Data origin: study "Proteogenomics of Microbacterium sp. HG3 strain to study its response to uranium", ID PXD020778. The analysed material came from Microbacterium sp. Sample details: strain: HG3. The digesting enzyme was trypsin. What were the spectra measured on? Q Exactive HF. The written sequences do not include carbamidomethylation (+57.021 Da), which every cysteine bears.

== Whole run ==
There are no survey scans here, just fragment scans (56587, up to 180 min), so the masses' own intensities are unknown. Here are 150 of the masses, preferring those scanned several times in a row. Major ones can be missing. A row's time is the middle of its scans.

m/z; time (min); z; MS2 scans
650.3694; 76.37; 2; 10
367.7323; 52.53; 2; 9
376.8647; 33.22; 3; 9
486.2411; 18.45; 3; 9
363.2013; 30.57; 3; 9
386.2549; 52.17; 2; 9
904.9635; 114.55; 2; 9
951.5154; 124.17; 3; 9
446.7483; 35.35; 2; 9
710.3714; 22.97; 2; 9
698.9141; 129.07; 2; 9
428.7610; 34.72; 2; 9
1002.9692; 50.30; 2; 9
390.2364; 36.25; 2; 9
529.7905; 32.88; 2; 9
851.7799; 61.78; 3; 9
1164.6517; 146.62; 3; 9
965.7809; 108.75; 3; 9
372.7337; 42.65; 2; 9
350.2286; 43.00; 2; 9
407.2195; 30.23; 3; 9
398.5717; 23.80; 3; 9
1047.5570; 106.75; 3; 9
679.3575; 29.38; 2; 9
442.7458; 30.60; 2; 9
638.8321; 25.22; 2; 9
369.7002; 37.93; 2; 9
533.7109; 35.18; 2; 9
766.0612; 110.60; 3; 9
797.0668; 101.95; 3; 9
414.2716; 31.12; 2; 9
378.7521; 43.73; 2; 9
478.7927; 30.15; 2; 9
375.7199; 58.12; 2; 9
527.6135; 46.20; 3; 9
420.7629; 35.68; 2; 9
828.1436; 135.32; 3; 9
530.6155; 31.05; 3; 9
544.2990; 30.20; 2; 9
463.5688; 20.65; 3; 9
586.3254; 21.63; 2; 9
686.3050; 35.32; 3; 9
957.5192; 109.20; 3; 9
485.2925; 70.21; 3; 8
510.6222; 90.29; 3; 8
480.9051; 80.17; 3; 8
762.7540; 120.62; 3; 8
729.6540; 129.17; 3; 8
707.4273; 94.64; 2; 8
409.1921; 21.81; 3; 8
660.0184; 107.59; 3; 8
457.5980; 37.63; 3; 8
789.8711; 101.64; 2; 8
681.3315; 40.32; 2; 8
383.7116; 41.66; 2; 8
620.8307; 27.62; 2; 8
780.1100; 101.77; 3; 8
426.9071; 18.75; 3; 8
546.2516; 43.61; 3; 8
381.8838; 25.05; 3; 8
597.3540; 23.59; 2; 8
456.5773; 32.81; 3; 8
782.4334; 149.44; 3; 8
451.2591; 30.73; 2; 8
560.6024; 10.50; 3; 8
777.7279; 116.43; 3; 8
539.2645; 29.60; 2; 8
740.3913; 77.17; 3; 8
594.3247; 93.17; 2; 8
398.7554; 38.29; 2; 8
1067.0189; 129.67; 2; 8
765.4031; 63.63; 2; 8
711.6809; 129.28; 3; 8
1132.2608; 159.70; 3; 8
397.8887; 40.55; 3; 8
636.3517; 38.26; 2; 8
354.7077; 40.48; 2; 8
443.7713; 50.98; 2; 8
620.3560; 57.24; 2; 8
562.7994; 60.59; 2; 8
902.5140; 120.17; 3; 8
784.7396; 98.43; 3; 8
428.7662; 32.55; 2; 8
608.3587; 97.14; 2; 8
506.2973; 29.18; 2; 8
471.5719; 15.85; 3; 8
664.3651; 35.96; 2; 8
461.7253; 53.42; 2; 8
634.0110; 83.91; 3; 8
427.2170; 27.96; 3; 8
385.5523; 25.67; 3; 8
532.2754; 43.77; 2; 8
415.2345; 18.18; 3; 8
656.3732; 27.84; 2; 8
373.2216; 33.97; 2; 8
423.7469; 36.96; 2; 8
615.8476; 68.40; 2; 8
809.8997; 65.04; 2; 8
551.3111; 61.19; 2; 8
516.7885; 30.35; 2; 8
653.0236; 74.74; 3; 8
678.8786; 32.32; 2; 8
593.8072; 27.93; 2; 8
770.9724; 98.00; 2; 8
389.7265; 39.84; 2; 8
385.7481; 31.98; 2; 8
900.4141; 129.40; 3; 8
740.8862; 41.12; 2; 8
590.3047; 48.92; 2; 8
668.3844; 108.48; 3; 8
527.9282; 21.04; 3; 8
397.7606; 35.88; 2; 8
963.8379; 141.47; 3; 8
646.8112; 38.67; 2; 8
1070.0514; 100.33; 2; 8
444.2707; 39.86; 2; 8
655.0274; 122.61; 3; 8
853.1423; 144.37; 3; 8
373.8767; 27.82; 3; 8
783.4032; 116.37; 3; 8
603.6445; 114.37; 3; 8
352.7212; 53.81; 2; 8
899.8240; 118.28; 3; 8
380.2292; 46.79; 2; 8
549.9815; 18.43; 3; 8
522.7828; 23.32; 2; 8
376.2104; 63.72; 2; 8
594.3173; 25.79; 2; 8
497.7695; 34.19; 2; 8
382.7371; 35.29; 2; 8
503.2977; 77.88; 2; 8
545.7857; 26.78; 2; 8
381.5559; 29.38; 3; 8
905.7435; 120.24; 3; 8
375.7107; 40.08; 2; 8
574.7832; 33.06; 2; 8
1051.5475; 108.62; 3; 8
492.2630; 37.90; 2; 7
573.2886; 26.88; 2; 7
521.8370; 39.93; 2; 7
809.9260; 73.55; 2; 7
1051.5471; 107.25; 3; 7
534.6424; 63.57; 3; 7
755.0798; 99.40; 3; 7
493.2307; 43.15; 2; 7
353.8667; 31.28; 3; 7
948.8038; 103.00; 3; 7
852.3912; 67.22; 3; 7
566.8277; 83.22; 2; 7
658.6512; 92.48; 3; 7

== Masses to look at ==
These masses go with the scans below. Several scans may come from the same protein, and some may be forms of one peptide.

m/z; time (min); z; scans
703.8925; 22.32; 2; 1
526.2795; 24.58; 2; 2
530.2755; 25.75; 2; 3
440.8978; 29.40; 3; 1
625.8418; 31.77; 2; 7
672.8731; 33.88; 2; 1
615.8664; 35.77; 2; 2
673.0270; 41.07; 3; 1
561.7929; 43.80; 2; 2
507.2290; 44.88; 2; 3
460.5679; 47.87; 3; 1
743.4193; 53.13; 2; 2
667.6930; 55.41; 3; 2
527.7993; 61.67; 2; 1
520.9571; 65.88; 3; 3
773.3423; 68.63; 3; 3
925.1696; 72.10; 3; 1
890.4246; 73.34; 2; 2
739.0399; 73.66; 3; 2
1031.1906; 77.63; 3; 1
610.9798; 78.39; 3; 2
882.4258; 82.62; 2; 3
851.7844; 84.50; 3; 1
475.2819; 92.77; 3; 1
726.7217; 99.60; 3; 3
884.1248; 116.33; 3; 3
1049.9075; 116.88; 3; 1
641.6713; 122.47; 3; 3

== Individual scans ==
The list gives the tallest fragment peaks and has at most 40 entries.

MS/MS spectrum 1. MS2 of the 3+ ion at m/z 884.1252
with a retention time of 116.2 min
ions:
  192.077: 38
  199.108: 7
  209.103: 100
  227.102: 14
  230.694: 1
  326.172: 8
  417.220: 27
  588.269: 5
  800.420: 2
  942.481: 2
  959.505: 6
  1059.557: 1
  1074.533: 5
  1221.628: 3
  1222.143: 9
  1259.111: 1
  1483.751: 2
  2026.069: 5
Candidates, best first:
1. AHPEVFDVLLQVLDDGRLTDGQGR (60%)
From: AAA domain-containing protein (F6W70_00990, A0AAD3ZYJ2, Microbacterium maritypicum), if the peptide is right
Matched peaks: 199.108: int(PE-CO); 209.103: b2; 227.102: int(PE); 326.172: int(PEV); 417.220: y4; 588.269: int(PEVFD); 942.481: y9-NH3; 959.505: y9; 1074.533: y10; 1221.628: y22++

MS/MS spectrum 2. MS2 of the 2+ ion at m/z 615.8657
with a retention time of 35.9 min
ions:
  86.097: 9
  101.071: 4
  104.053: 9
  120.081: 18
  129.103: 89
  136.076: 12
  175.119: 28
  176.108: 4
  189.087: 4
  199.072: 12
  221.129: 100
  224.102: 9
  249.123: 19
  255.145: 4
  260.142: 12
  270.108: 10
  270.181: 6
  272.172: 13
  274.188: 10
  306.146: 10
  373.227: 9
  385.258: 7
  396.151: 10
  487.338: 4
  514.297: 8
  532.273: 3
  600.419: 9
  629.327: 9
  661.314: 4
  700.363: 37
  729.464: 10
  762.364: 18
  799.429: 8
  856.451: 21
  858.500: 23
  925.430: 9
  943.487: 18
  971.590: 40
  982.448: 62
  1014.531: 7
Candidates, best first:
1. MKLEELALKR (99%)
From: AAA domain-containing protein (F6W70_00990, A0AAD3ZYJ2, Microbacterium maritypicum)
Matched peaks: 86.097: L/I immonium; 104.053: M immonium; 175.119: y1; 260.142: b2; 373.227: b3; 487.338: y4; 600.419: y5; 729.464: y6; 858.500: y7; 971.590: y8
Probable co-eluting peptide: ESASGVADELPR/2 at m/z 615.80, with 272.172: y2; 385.258: y3; 514.297: y4; 629.327: y5; 700.363: y6; 799.429: y7; 856.451: y8; 943.487: y9

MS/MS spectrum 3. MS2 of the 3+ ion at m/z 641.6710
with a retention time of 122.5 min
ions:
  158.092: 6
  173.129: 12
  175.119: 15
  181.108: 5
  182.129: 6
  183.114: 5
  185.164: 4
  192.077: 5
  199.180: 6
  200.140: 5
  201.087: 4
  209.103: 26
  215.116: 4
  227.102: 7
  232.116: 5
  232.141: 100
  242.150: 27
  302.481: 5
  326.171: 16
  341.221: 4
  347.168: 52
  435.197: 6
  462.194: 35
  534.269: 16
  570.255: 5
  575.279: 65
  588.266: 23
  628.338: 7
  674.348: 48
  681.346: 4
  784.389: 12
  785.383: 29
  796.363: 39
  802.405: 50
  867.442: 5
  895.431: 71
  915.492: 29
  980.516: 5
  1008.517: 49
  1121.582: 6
Candidates, best first:
1. AHPEVFDVLLQVLDDGR (99%)
From: AAA domain-containing protein (F6W70_00990, A0AAD3ZYJ2, Microbacterium maritypicum)
Matched peaks: 158.092: y1-NH3; 175.119: y1; 181.108: a2; 209.103: b2; 215.116: y2-NH3; 227.102: int(PE); 232.141: y2; 242.150: int(LQ); 326.171: int(PEV); 341.221: int(LQV); 347.168: y3; 435.197: b4; 462.194: y4; 534.269: b5; 575.279: y5; 588.266: int(PEVFD); 674.348: y6; 784.389: y7-H2O; 785.383: y7-NH3; 796.363: b7; 802.405: y7; 867.442: a8; 895.431: b8; 915.492: y8; 980.516: a9; 1008.517: b9

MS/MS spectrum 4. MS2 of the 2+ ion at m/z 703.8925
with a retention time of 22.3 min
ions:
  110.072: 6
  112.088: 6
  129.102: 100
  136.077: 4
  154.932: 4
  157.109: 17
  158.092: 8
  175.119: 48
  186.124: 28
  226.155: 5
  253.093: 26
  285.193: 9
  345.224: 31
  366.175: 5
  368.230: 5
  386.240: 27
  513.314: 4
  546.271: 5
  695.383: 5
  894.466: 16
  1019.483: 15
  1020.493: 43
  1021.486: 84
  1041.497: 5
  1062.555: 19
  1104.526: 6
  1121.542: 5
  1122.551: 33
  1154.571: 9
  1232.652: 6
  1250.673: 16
Candidates, best first:
1. RKVEIGSYEGIR (65%)
2. RKVEIGSYEGLR (20%)
From: 30S ribosomal protein S13 (rpsM, A0ACD4B4K8, Microbacterium maritypicum)
Matched peaks (first sequence): 112.088: R-NH3 immonium; 136.077: Y immonium; 157.109: y1-H2O; 158.092: y1-NH3; 175.119: y1; 345.224: y3; 513.314: b4; 695.383: precursor-NH3++; 894.466: y8; 1062.555: b9; 1232.652: b11; 1250.673: y11

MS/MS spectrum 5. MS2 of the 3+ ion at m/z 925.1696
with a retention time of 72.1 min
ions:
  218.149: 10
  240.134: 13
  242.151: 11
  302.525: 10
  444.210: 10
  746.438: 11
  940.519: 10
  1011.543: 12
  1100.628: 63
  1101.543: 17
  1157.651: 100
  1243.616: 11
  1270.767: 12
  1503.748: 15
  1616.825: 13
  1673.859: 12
Candidates, best first:
1. AGISDPGRPTGSFLFLGPTGVGKTELAK (90%)
From: AAA domain-containing protein (F6W70_00990, A0AAD3ZYJ2, Microbacterium maritypicum)
Matched peaks: 218.149: y2; 242.151: b3; 444.210: b5; 746.438: y7; 1100.628: y11; 1157.651: y12; 1243.616: b13; 1503.748: b15; 1616.825: b16; 1673.859: b17

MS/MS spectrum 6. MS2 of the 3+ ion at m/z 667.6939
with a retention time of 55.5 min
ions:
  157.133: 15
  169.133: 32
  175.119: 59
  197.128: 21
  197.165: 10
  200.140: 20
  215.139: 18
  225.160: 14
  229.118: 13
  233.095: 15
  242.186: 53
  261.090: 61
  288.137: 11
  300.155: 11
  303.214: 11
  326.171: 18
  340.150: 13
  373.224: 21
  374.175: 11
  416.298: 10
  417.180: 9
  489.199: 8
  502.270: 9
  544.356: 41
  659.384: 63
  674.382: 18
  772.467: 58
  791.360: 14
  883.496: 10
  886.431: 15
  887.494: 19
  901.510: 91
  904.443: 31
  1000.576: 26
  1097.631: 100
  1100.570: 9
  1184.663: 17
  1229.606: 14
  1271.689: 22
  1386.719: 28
Candidates, best first:
1. LKMEIDSSPVEIDQLKR (99%)
From: AAA domain-containing protein (F6W70_00990, A0AAD3ZYJ2, Microbacterium maritypicum)
Matched peaks: 169.133: int(PV-CO); 175.119: y1; 197.128: int(PV); 200.140: y3-NH3++; 225.160: b2-NH3; 229.118: int(ID); 233.095: int(ME-CO); 242.186: b2; 261.090: int(ME); 303.214: y2; 326.171: int(PVE); 373.224: b3; 374.175: int(MEI); 416.298: y3; 489.199: int(MEID); 502.270: b4; 544.356: y4; 659.384: y5; 772.467: y6; 883.496: y7-H2O; 886.431: b8-H2O; 901.510: y7; 904.443: b8; 1000.576: y8; 1097.631: y9; 1100.570: b10; 1184.663: y10; 1229.606: b11; 1271.689: y11; 1386.719: y12

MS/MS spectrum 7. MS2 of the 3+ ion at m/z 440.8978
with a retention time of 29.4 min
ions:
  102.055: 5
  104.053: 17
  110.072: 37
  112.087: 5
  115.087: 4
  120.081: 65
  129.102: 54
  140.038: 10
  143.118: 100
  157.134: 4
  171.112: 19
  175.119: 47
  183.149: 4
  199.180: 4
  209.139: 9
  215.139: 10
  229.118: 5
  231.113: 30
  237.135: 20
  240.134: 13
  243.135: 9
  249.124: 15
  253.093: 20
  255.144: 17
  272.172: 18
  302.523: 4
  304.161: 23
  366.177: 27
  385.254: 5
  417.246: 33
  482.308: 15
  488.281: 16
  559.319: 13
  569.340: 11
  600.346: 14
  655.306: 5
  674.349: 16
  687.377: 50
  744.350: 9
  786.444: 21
Candidates, best first:
1. EFIEKDAALER (99%)
From: AAA domain-containing protein (F6W70_00990, A0AAD3ZYJ2, Microbacterium maritypicum)
Matched peaks: 102.055: a1; 112.087: R-NH3 immonium; 120.081: F immonium; 175.119: y1; 249.124: a2; 304.161: y2; 417.246: y3; 488.281: y4; 559.319: y5; 674.349: y6; 744.350: b6-H2O

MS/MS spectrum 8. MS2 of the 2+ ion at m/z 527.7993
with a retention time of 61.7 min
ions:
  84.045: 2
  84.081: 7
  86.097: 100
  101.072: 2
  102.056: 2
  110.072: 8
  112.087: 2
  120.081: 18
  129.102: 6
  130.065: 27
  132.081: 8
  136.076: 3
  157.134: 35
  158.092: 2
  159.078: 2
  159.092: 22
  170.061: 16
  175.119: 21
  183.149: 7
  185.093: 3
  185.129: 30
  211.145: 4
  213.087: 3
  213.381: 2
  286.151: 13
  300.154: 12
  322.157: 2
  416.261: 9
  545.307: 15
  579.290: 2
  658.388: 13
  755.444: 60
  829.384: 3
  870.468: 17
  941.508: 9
Candidates, best first:
1. LADPLEQLR (99%)
Matched peaks: 84.045: E-H2O immonium; 86.097: L/I immonium; 101.072: Q immonium; 102.056: E immonium; 112.087: R-NH3 immonium; 157.134: a2; 158.092: y1-NH3; 175.119: y1; 183.149: int(PL-CO); 185.093: int(DP-CO); 185.129: b2; 211.145: int(PL); 213.087: int(DP); 300.154: b3; 416.261: y3; 545.307: y4; 658.388: y5; 755.444: y6; 870.468: y7; 941.508: y8

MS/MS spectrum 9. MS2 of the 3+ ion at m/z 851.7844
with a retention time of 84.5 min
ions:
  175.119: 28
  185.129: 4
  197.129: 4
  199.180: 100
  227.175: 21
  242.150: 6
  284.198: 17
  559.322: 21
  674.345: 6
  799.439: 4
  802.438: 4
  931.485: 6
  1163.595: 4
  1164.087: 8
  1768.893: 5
Candidates, best first:
1. LIGATTLNEYREFIEKDAALER as its M+1 isotope (60%)
2. LIGATTLDEYREFIEKDAALER (30%)
From: AAA domain-containing protein (F6W70_00990, A0AAD3ZYJ2, Microbacterium maritypicum), if the peptide is right
Matched peaks (first sequence): 175.119: y1; 185.129: int(AL); 199.180: a2; 227.175: b2; 242.150: int(IGA); 284.198: b3; 559.322: y5; 674.345: y6; 802.438: y7; 931.485: y8; 1163.595: y20++; 1164.087: y20++ iso1; 1768.893: y14

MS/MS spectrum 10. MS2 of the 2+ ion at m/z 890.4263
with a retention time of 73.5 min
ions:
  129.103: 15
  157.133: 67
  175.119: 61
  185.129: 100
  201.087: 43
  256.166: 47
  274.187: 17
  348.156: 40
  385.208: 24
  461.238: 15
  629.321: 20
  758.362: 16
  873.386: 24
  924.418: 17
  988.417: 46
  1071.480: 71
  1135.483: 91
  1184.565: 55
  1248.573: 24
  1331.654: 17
Candidates, best first:
1. ALAEFLFDDEHAM(ox)VR (99%)
From: AAA domain-containing protein (F6W70_00990, A0AAD3ZYJ2, Microbacterium maritypicum)
Matched peaks: 157.133: a2; 175.119: y1; 185.129: b2; 201.087: int(AE); 256.166: b3; 274.187: y2; 348.156: int(AEF); 385.208: b4; 461.238: int(LAEF); 629.321: y5; 758.362: y6; 873.386: y7; 924.418: y8-CH4SO; 988.417: y8; 1071.480: y9-CH4SO; 1135.483: y9; 1184.565: y10-CH4SO; 1248.573: y10

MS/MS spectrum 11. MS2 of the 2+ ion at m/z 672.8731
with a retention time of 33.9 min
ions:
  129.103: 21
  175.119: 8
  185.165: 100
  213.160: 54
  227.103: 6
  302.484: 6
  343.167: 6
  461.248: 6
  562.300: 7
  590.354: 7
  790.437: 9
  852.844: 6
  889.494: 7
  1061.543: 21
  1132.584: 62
Candidates, best first:
1. IVAGDVAESLKDK (90%)
From: AAA domain-containing protein (F6W70_00990, A0AAD3ZYJ2, Microbacterium maritypicum)
Matched peaks: 129.103: y1-H2O; 185.165: a2; 213.160: b2; 590.354: y5; 790.437: y7; 889.494: y8; 1061.543: y10; 1132.584: y11

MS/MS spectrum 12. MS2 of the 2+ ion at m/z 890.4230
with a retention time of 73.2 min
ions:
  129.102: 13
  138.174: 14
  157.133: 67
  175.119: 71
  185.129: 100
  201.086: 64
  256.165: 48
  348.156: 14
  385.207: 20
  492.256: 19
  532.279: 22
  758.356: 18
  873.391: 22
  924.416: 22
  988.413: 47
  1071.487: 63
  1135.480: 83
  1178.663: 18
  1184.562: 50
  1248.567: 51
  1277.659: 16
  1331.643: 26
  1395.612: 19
Same precursor as scan 10 and at about the same time. The peaks in common include that scan's b3, b4, y1, y6, y7, y8, y9 and y10.
Candidates, best first:
1. ALAEFLFDDEHAM(ox)VR (99%)
From: AAA domain-containing protein (F6W70_00990, A0AAD3ZYJ2, Microbacterium maritypicum)
Matched peaks: 157.133: a2; 175.119: y1; 185.129: b2; 201.086: int(AE); 256.165: b3; 348.156: int(AEF); 385.207: b4; 492.256: y4; 532.279: b5; 758.356: y6; 873.391: y7; 924.416: y8-CH4SO; 988.413: y8; 1071.487: y9-CH4SO; 1135.480: y9; 1184.562: y10-CH4SO; 1248.567: y10; 1331.643: y11-CH4SO; 1395.612: y11

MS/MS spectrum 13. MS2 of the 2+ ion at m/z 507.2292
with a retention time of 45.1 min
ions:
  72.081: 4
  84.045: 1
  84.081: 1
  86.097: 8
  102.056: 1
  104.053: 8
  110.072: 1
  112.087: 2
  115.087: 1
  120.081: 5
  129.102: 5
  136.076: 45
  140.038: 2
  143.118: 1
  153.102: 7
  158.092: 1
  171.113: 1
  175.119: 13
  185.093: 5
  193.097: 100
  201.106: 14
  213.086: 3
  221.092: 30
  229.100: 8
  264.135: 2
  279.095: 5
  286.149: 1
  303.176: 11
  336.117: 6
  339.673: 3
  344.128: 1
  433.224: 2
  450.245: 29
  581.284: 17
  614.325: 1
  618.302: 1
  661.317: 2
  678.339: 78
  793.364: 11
Candidates, best first:
1. GYDPMFGAR (99%)
From: AAA domain-containing protein (F6W70_00990, A0AAD3ZYJ2, Microbacterium maritypicum)
Matched peaks: 104.053: M immonium; 112.087: R-NH3 immonium; 120.081: F immonium; 136.076: Y immonium; 158.092: y1-NH3; 175.119: y1; 185.093: int(DP-CO); 193.097: a2; 201.106: int(PM-CO); 213.086: int(DP); 221.092: b2; 229.100: int(PM); 279.095: int(YD); 286.149: y3-NH3; 303.176: y3; 336.117: b3; 339.673: y6++; 344.128: int(DPM); 450.245: y4; 581.284: y5; 661.317: y6-NH3; 678.339: y6; 793.364: y7

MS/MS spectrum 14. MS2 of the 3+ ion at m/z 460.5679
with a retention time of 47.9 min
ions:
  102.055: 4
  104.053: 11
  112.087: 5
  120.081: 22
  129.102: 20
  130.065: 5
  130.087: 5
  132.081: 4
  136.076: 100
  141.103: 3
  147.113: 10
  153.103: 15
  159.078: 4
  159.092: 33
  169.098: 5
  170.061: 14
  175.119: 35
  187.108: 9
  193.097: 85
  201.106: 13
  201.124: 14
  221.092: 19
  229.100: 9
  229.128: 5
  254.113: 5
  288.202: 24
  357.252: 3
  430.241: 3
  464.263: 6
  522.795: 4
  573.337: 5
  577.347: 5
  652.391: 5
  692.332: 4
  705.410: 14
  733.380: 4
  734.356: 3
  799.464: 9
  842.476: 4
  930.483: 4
Against scan 13, the neutral mass is about 366.24 Da heavier. Recurring here: scan 13's b2 and y1. Moved by the same mass, divided by the ion's charge: that scan's y6++ to 522.795 (y9++ here).
Candidates, best first:
1. GYDPMFGARPLR (90%)
From: AAA domain-containing protein (F6W70_00990, A0AAD3ZYJ2, Microbacterium maritypicum)
Matched peaks: 104.053: M immonium; 112.087: R-NH3 immonium; 120.081: F immonium; 136.076: Y immonium; 175.119: y1; 193.097: a2; 201.106: int(PM-CO); 221.092: b2; 229.100: int(PM); 288.202: y2; 522.795: y9++; 652.391: y6-NH3; 799.464: y7-NH3; 930.483: y8-NH3

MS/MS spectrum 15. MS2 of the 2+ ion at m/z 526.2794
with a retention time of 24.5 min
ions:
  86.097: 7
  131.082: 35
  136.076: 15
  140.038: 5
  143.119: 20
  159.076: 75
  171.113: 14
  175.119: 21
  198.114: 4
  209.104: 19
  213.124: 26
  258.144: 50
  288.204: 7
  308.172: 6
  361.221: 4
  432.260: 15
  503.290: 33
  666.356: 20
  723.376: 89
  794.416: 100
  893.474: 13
Candidates, best first:
1. SAVAGYAASVR (99%)
Matched peaks: 131.082: a2; 136.076: Y immonium; 143.119: int(AV-CO); 159.076: b2; 171.113: int(AV); 175.119: y1; 258.144: b3; 361.221: y3; 432.260: y4; 503.290: y5; 666.356: y6; 723.376: y7; 794.416: y8; 893.474: y9

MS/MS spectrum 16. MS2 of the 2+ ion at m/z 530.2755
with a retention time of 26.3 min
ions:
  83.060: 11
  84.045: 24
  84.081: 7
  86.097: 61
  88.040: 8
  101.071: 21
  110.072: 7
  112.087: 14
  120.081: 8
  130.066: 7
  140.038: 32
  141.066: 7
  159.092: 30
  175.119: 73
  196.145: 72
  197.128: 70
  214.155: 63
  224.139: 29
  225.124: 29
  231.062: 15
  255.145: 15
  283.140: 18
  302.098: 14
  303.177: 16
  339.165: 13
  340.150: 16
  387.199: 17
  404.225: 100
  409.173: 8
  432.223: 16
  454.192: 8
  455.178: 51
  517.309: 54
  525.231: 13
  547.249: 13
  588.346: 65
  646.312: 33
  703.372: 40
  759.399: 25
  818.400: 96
Candidates, best first:
1. QLDDAITQR (99%)
From: AAA domain-containing protein (F6W70_00990, A0AAD3ZYJ2, Microbacterium maritypicum)
Matched peaks: 84.045: Q-NH3 immonium; 86.097: L/I immonium; 88.040: D immonium; 101.071: a1; 112.087: R-NH3 immonium; 175.119: y1; 214.155: a2; 224.139: b2-H2O; 225.124: b2-NH3; 231.062: int(DD); 302.098: int(DDA); 303.177: y2; 339.165: b3-H2O; 340.150: b3-NH3; 387.199: y3-NH3; 404.225: y3; 454.192: b4-H2O; 455.178: b4-NH3; 517.309: y4; 525.231: b5-H2O; 588.346: y5; 703.372: y6; 818.400: y7
Probable co-eluting peptide: GGSVIVDAADR/2 at m/z 530.28, with 432.223: y4; 547.249: y5; 646.312: y6; 759.399: y7

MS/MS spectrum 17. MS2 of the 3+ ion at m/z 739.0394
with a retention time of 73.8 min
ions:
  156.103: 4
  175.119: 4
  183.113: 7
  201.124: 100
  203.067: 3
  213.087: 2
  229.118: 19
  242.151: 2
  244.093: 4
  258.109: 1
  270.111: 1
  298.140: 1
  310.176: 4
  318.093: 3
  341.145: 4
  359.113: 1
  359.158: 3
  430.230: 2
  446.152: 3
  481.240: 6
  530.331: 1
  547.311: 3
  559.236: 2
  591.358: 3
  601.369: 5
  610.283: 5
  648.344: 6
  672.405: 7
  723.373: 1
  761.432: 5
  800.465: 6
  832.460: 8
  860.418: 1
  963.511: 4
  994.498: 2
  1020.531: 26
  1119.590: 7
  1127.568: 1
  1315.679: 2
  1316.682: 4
Candidates, best first:
1. DLSDDQLIALRDHIEGNYK (90%)
From: 30S ribosomal protein S13 (rpsM, A0ACD4B4K8, Microbacterium maritypicum)
Matched peaks: 201.124: a2; 203.067: int(SD); 229.118: b2; 242.151: int(QL); 244.093: int(DQ); 298.140: b3-H2O; 310.176: y2; 318.093: int(SDD); 446.152: int(SDDQ); 481.240: y4; 610.283: y5; 723.373: y6; 860.418: y7; 1315.679: y11

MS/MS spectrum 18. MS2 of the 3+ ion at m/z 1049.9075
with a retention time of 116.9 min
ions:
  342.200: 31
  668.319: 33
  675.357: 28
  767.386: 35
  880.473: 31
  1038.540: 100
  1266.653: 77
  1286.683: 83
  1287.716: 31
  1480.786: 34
Candidates, best first:
1. IVAGDVAESLKDKELVTLDISALVAGAMYR (60%)
From: AAA domain-containing protein (F6W70_00990, A0AAD3ZYJ2, Microbacterium maritypicum), if the peptide is right
Matched peaks: 668.319: y6; 767.386: y7; 880.473: y8; 1038.540: y10; 1266.653: y12; 1480.786: y14

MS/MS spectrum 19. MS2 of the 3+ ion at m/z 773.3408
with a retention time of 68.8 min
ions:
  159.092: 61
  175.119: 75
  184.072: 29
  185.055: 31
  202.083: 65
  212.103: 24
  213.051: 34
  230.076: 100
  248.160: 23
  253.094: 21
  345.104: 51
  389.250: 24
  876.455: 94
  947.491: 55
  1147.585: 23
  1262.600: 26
Candidates, best first:
1. NDDYAWGPHDAEAPNFETLR (90%)
Matched peaks: 159.092: W immonium; 175.119: y1; 202.083: a2; 212.103: int(PN); 213.051: b2-NH3; 230.076: b2; 253.094: int(HD); 345.104: b3; 389.250: y3; 876.455: y7; 947.491: y8; 1262.600: y11

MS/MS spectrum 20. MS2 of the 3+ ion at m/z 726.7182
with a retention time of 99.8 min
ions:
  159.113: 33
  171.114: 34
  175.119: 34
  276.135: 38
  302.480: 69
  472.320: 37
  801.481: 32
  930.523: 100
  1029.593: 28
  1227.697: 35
Candidates, best first:
1. FQQVYVGEPTVEDTIAILR (90%)
From: AAA domain-containing protein (F6W70_00990, A0AAD3ZYJ2, Microbacterium maritypicum)
Matched peaks: 175.119: y1; 276.135: b2; 472.320: y4; 801.481: y7; 930.523: y8; 1029.593: y9; 1227.697: y11

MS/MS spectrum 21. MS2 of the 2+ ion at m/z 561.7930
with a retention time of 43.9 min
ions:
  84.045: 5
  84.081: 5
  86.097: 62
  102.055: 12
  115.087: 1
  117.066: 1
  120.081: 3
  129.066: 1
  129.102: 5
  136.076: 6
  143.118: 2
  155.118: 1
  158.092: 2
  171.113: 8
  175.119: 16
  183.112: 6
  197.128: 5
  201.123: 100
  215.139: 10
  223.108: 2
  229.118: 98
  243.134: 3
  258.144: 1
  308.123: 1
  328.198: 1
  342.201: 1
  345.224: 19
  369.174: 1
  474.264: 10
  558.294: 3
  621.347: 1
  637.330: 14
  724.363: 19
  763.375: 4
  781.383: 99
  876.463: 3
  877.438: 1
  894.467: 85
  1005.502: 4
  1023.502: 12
Candidates, best first:
1. VEIGSYEGIR (75%)
2. VEIGSYEGLR (25%)
From: 30S ribosomal protein S13 (rpsM, A0ACD4B4K8, Microbacterium maritypicum)
Matched peaks (first sequence): 84.045: E-H2O immonium; 86.097: L/I immonium; 102.055: E immonium; 136.076: Y immonium; 143.118: int(IG-CO); 158.092: y1-NH3; 171.113: int(IG); 175.119: y1; 201.123: a2; 215.139: int(EI-CO); 229.118: b2; 243.134: int(EI); 258.144: int(IGS); 308.123: int(GSY); 328.198: y3-NH3; 342.201: b3; 345.224: y3; 474.264: y4; 637.330: y5; 724.363: y6; 763.375: y7-H2O; 781.383: y7; 876.463: y8-H2O; 877.438: y8-NH3; 894.467: y8; 1005.502: y9-H2O; 1023.502: y9

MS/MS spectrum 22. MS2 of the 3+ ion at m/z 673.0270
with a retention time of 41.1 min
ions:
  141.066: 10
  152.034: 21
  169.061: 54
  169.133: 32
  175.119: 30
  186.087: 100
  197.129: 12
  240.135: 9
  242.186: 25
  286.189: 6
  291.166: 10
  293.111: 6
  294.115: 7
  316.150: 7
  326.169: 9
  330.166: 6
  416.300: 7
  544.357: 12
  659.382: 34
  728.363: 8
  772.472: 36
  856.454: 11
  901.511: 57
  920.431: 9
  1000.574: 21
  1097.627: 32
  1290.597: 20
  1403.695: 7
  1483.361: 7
Compared with scan 6, the neutral mass is about 16.00 Da heavier. The peaks in common include scan 6's y1, y3, y4, y5, y6, y7, y8 and y9. Shifted by that mass: scan 6's b8 to 920.431.
Candidates, best first:
1. LKM(ox)EIDSSPVEIDQLKR (99%)
From: AAA domain-containing protein (F6W70_00990, A0AAD3ZYJ2, Microbacterium maritypicum)
Matched peaks: 169.133: int(PV-CO); 175.119: y1; 197.129: int(PV); 242.186: b2; 286.189: y2-NH3; 316.150: int(IDS); 326.169: int(PVE); 416.300: y3; 544.357: y4; 659.382: y5; 728.363: b6-H2O; 772.472: y6; 901.511: y7; 920.431: b8; 1000.574: y8; 1097.627: y9

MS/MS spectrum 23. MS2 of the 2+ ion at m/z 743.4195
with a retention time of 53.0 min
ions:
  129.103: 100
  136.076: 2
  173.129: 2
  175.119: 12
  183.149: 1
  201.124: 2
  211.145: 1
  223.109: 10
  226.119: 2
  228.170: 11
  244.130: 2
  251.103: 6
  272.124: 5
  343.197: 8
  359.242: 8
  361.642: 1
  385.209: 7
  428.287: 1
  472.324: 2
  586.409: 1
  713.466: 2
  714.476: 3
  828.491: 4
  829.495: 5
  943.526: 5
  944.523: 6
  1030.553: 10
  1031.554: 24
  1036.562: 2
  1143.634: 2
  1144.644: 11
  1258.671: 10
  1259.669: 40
Candidates, best first:
1. VKDLSDDQLIALR (99%)
From: 30S ribosomal protein S13 (rpsM, A0ACD4B4K8, Microbacterium maritypicum)
Matched peaks: 175.119: y1; 211.145: b2-NH3; 228.170: b2; 343.197: b3; 359.242: y3; 472.324: y4; 713.466: y6; 828.491: y7; 943.526: y8; 1030.553: y9; 1143.634: y10; 1258.671: y11

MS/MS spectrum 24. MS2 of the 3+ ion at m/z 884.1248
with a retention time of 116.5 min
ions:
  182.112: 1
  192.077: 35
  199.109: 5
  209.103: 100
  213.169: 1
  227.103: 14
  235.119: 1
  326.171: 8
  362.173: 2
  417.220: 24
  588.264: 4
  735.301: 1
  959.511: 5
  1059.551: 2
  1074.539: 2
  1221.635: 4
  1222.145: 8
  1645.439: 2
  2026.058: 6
Compared with scan 3, this peptide measures about 727.36 Da heavier. Shared peaks include scan 3's b2. Shifted by that mass: scan 3's y2 to 959.511 (y9 here), y3 to 1074.539 (y10 here).
Candidates, best first:
1. AHPEVFDVLLQVLDDGRLTDGQGR (60%)
From: AAA domain-containing protein (F6W70_00990, A0AAD3ZYJ2, Microbacterium maritypicum), if the peptide is right
Matched peaks: 199.109: int(PE-CO); 209.103: b2; 227.103: int(PE); 235.119: int(HP); 326.171: int(PEV); 362.173: int(VFD); 417.220: y4; 588.264: int(PEVFD); 959.511: y9; 1074.539: y10; 1221.635: y22++; 1222.145: y22++ iso1

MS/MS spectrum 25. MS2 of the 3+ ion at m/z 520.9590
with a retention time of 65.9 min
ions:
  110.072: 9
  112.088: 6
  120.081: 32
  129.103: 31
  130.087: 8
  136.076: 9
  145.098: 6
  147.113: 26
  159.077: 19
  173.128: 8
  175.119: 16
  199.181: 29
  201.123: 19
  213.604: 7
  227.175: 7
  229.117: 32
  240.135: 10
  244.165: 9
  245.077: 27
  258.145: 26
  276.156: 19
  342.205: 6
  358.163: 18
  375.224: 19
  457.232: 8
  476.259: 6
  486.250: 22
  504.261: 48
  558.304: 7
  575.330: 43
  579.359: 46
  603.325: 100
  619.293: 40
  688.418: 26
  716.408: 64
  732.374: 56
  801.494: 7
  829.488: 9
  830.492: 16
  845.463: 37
Candidates, best first:
1. RPYSVILLDEVEK (99%)
From: AAA domain-containing protein (F6W70_00990, A0AAD3ZYJ2, Microbacterium maritypicum)
Matched peaks: 112.088: R-NH3 immonium; 129.103: y1-H2O; 130.087: y1-NH3; 136.076: Y immonium; 147.113: y1; 199.181: int(IL-CO); 201.123: int(LD-CO); 227.175: int(IL); 229.117: int(LD); 245.077: int(DE); 258.145: y2-H2O; 276.156: y2; 342.205: int(LLD); 358.163: int(LDE); 375.224: y3; 457.232: int(LDEV); 476.259: a4; 486.250: b4-H2O; 504.261: b4; 575.330: a5; 603.325: b5; 619.293: y5; 688.418: a6; 716.408: b6; 732.374: y6; 801.494: a7; 829.488: b7; 845.463: y7

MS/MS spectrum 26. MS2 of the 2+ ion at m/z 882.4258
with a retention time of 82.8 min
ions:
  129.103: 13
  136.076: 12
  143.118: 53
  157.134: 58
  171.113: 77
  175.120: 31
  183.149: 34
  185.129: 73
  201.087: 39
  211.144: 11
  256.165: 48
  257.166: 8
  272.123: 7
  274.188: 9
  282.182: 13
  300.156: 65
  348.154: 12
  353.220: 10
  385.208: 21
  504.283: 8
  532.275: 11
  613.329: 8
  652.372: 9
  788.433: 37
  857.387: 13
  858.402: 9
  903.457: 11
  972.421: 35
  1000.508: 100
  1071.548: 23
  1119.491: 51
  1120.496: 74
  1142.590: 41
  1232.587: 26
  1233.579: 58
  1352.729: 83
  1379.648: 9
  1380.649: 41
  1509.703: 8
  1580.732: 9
Compared with scan 12, this peptide measures about 15.99 Da lighter. Shared peaks include scan 12's b2, b3, b4, b5 and y1. Moved by the same mass: that scan's y7 to 857.387, y8 to 972.421, y9 to 1119.491, y10 to 1232.587, y11 to 1379.648.
Candidates, best first:
1. ALAEFLFDDEHAMVR (99%)
From: AAA domain-containing protein (F6W70_00990, A0AAD3ZYJ2, Microbacterium maritypicum)
Matched peaks: 157.134: a2; 175.120: y1; 185.129: b2; 256.165: b3; 257.166: y2-NH3; 274.188: y2; 348.154: int(AEF); 385.208: b4; 504.283: a5; 532.275: b5; 613.329: y5; 857.387: y7; 972.421: y8; 1119.491: y9; 1232.587: y10; 1379.648: y11

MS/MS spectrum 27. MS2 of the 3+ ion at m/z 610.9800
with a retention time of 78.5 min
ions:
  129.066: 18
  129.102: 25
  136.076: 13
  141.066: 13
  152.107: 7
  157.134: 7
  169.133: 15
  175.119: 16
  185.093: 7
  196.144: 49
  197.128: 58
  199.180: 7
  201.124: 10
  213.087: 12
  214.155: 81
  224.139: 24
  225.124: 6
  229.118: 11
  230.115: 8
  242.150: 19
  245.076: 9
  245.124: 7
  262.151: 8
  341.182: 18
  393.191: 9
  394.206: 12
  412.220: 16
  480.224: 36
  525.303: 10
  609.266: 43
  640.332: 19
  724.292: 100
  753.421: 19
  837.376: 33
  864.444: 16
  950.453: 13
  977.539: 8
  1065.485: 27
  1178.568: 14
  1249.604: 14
Candidates, best first:
1. QLPDKAIDLIDESMSR (99%)
From: AAA domain-containing protein (F6W70_00990, A0AAD3ZYJ2, Microbacterium maritypicum)
Matched peaks: 175.119: y1; 185.093: int(PD-CO); 201.124: int(ID-CO); 213.087: int(PD); 214.155: a2; 224.139: b2-H2O; 225.124: b2-NH3; 229.118: int(ID); 242.150: b2; 245.076: int(DE); 245.124: y2-NH3; 262.151: y2; 341.182: int(PDK); 393.191: y3; 412.220: int(PDKA); 480.224: y4; 525.303: int(PDKAI); 609.266: y5; 640.332: int(PDKAID); 724.292: y6; 837.376: y7; 864.444: b8-NH3; 950.453: y8; 1065.485: y9; 1178.568: y10; 1249.604: y11

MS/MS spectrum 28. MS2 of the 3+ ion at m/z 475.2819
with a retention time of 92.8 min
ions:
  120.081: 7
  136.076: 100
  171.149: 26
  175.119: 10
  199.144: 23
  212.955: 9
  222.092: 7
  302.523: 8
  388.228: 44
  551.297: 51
Candidates, best first:
1. VVIALTYIYGVGR (90%)
From: 30S ribosomal protein S13 (rpsM, A0ACD4B4K8, Microbacterium maritypicum)
Matched peaks: 136.076: Y immonium; 171.149: a2; 175.119: y1; 199.144: b2; 388.228: y4; 551.297: y5

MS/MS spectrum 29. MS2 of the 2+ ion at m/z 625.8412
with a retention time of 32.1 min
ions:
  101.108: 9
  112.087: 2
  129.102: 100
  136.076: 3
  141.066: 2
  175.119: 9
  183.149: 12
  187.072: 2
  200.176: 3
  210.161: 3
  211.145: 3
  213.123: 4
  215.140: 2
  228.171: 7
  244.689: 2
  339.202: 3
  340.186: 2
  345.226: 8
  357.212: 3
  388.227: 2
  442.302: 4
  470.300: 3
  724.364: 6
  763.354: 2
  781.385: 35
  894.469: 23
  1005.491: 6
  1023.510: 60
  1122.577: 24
Candidates, best first:
1. KVEIGSYEGIR (75%)
2. KVEIGSYEGLR (25%)
From: 30S ribosomal protein S13 (rpsM, A0ACD4B4K8, Microbacterium maritypicum)
Matched peaks (first sequence): 101.108: a1; 112.087: R-NH3 immonium; 136.076: Y immonium; 175.119: y1; 187.072: int(EG); 200.176: a2; 210.161: b2-H2O; 211.145: b2-NH3; 228.171: b2; 339.202: b3-H2O; 340.186: b3-NH3; 345.226: y3; 357.212: b3; 442.302: a4; 470.300: b4; 724.364: y6; 781.385: y7; 894.469: y8; 1023.510: y9; 1122.577: y10

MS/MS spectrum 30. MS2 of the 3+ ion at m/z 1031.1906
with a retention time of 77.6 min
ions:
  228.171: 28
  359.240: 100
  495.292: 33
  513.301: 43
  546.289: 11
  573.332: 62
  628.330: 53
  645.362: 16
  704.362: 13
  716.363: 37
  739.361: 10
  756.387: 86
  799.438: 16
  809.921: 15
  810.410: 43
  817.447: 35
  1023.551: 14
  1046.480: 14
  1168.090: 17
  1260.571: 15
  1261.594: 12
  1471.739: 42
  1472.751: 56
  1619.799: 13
Candidates, best first: none found
Seems to contain ions of: VGVKEDQPGLGYLDPVTGDRTGFDVDIAR/3 at m/z 1030.52, with 359.240: y3; 513.301: b5; 573.332: y5; 628.330: b6; 756.387: b7; 1023.551: b10; 1471.739: b14

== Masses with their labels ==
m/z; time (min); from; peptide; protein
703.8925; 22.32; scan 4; RKVEIGSYEGIR (I or L uncertain); rpsM
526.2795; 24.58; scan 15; SAVAGYAASVR; -
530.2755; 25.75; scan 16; QLDDAITQR; AAA domain-containing protein (A0AAD3ZYJ2)
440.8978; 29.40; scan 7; EFIEKDAALER; AAA domain-containing protein (A0AAD3ZYJ2)
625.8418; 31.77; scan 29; KVEIGSYEGIR (I or L uncertain); rpsM
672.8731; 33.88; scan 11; IVAGDVAESLKDK; AAA domain-containing protein (A0AAD3ZYJ2)
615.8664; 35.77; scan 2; MKLEELALKR; AAA domain-containing protein (A0AAD3ZYJ2)
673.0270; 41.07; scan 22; LKM(ox)EIDSSPVEIDQLKR; AAA domain-containing protein (A0AAD3ZYJ2)
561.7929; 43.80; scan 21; VEIGSYEGIR (I or L uncertain); rpsM
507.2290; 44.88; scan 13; GYDPMFGAR; AAA domain-containing protein (A0AAD3ZYJ2)
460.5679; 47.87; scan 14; GYDPMFGARPLR; AAA domain-containing protein (A0AAD3ZYJ2)
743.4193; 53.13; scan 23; VKDLSDDQLIALR; rpsM
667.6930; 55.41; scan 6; LKMEIDSSPVEIDQLKR; AAA domain-containing protein (A0AAD3ZYJ2)
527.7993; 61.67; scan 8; LADPLEQLR; -
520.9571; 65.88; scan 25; RPYSVILLDEVEK; AAA domain-containing protein (A0AAD3ZYJ2)
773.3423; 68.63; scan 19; NDDYAWGPHDAEAPNFETLR; -
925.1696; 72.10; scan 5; AGISDPGRPTGSFLFLGPTGVGKTELAK; AAA domain-containing protein (A0AAD3ZYJ2)
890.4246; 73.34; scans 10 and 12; ALAEFLFDDEHAM(ox)VR; AAA domain-containing protein (A0AAD3ZYJ2)
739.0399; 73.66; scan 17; DLSDDQLIALRDHIEGNYK; rpsM
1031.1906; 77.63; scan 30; no label; -
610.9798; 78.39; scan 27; QLPDKAIDLIDESMSR; AAA domain-containing protein (A0AAD3ZYJ2)
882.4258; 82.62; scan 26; ALAEFLFDDEHAMVR; AAA domain-containing protein (A0AAD3ZYJ2)
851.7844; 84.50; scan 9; LIGATTLNEYREFIEKDAALER as its M+1 isotope (uncertain); AAA domain-containing protein (A0AAD3ZYJ2), if the peptide is right
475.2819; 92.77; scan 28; VVIALTYIYGVGR; rpsM
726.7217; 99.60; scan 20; FQQVYVGEPTVEDTIAILR; AAA domain-containing protein (A0AAD3ZYJ2)
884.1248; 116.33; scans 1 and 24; AHPEVFDVLLQVLDDGRLTDGQGR (uncertain); AAA domain-containing protein (A0AAD3ZYJ2), if the peptide is right
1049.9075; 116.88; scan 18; IVAGDVAESLKDKELVTLDISALVAGAMYR (uncertain); AAA domain-containing protein (A0AAD3ZYJ2), if the peptide is right
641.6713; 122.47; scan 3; AHPEVFDVLLQVLDDGR; AAA domain-containing protein (A0AAD3ZYJ2)

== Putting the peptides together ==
- Scans 2, 3, 5, 6, 7, 10, 11, 12, 13, 14, 16, 20, 22, 25, 26 and 27: 13 peptides of AAA domain-containing protein (F6W70_00990, A0AAD3ZYJ2, Microbacterium maritypicum). These scans cover residues 79-91, 177-187, 189-207, 241-273, 278-287, 334-342, 448-490, 528-557 and 664-675 of its 735 residues. Scans 1, 9, 18 and 24 may belong here too.
- Scans 4, 17, 21, 23, 28 and 29: 6 peptides of 30S ribosomal protein S13 (rpsM, A0ACD4B4K8, Microbacterium maritypicum). These scans cover residues 15-27, 45-65 and 80-91 of its 124 residues.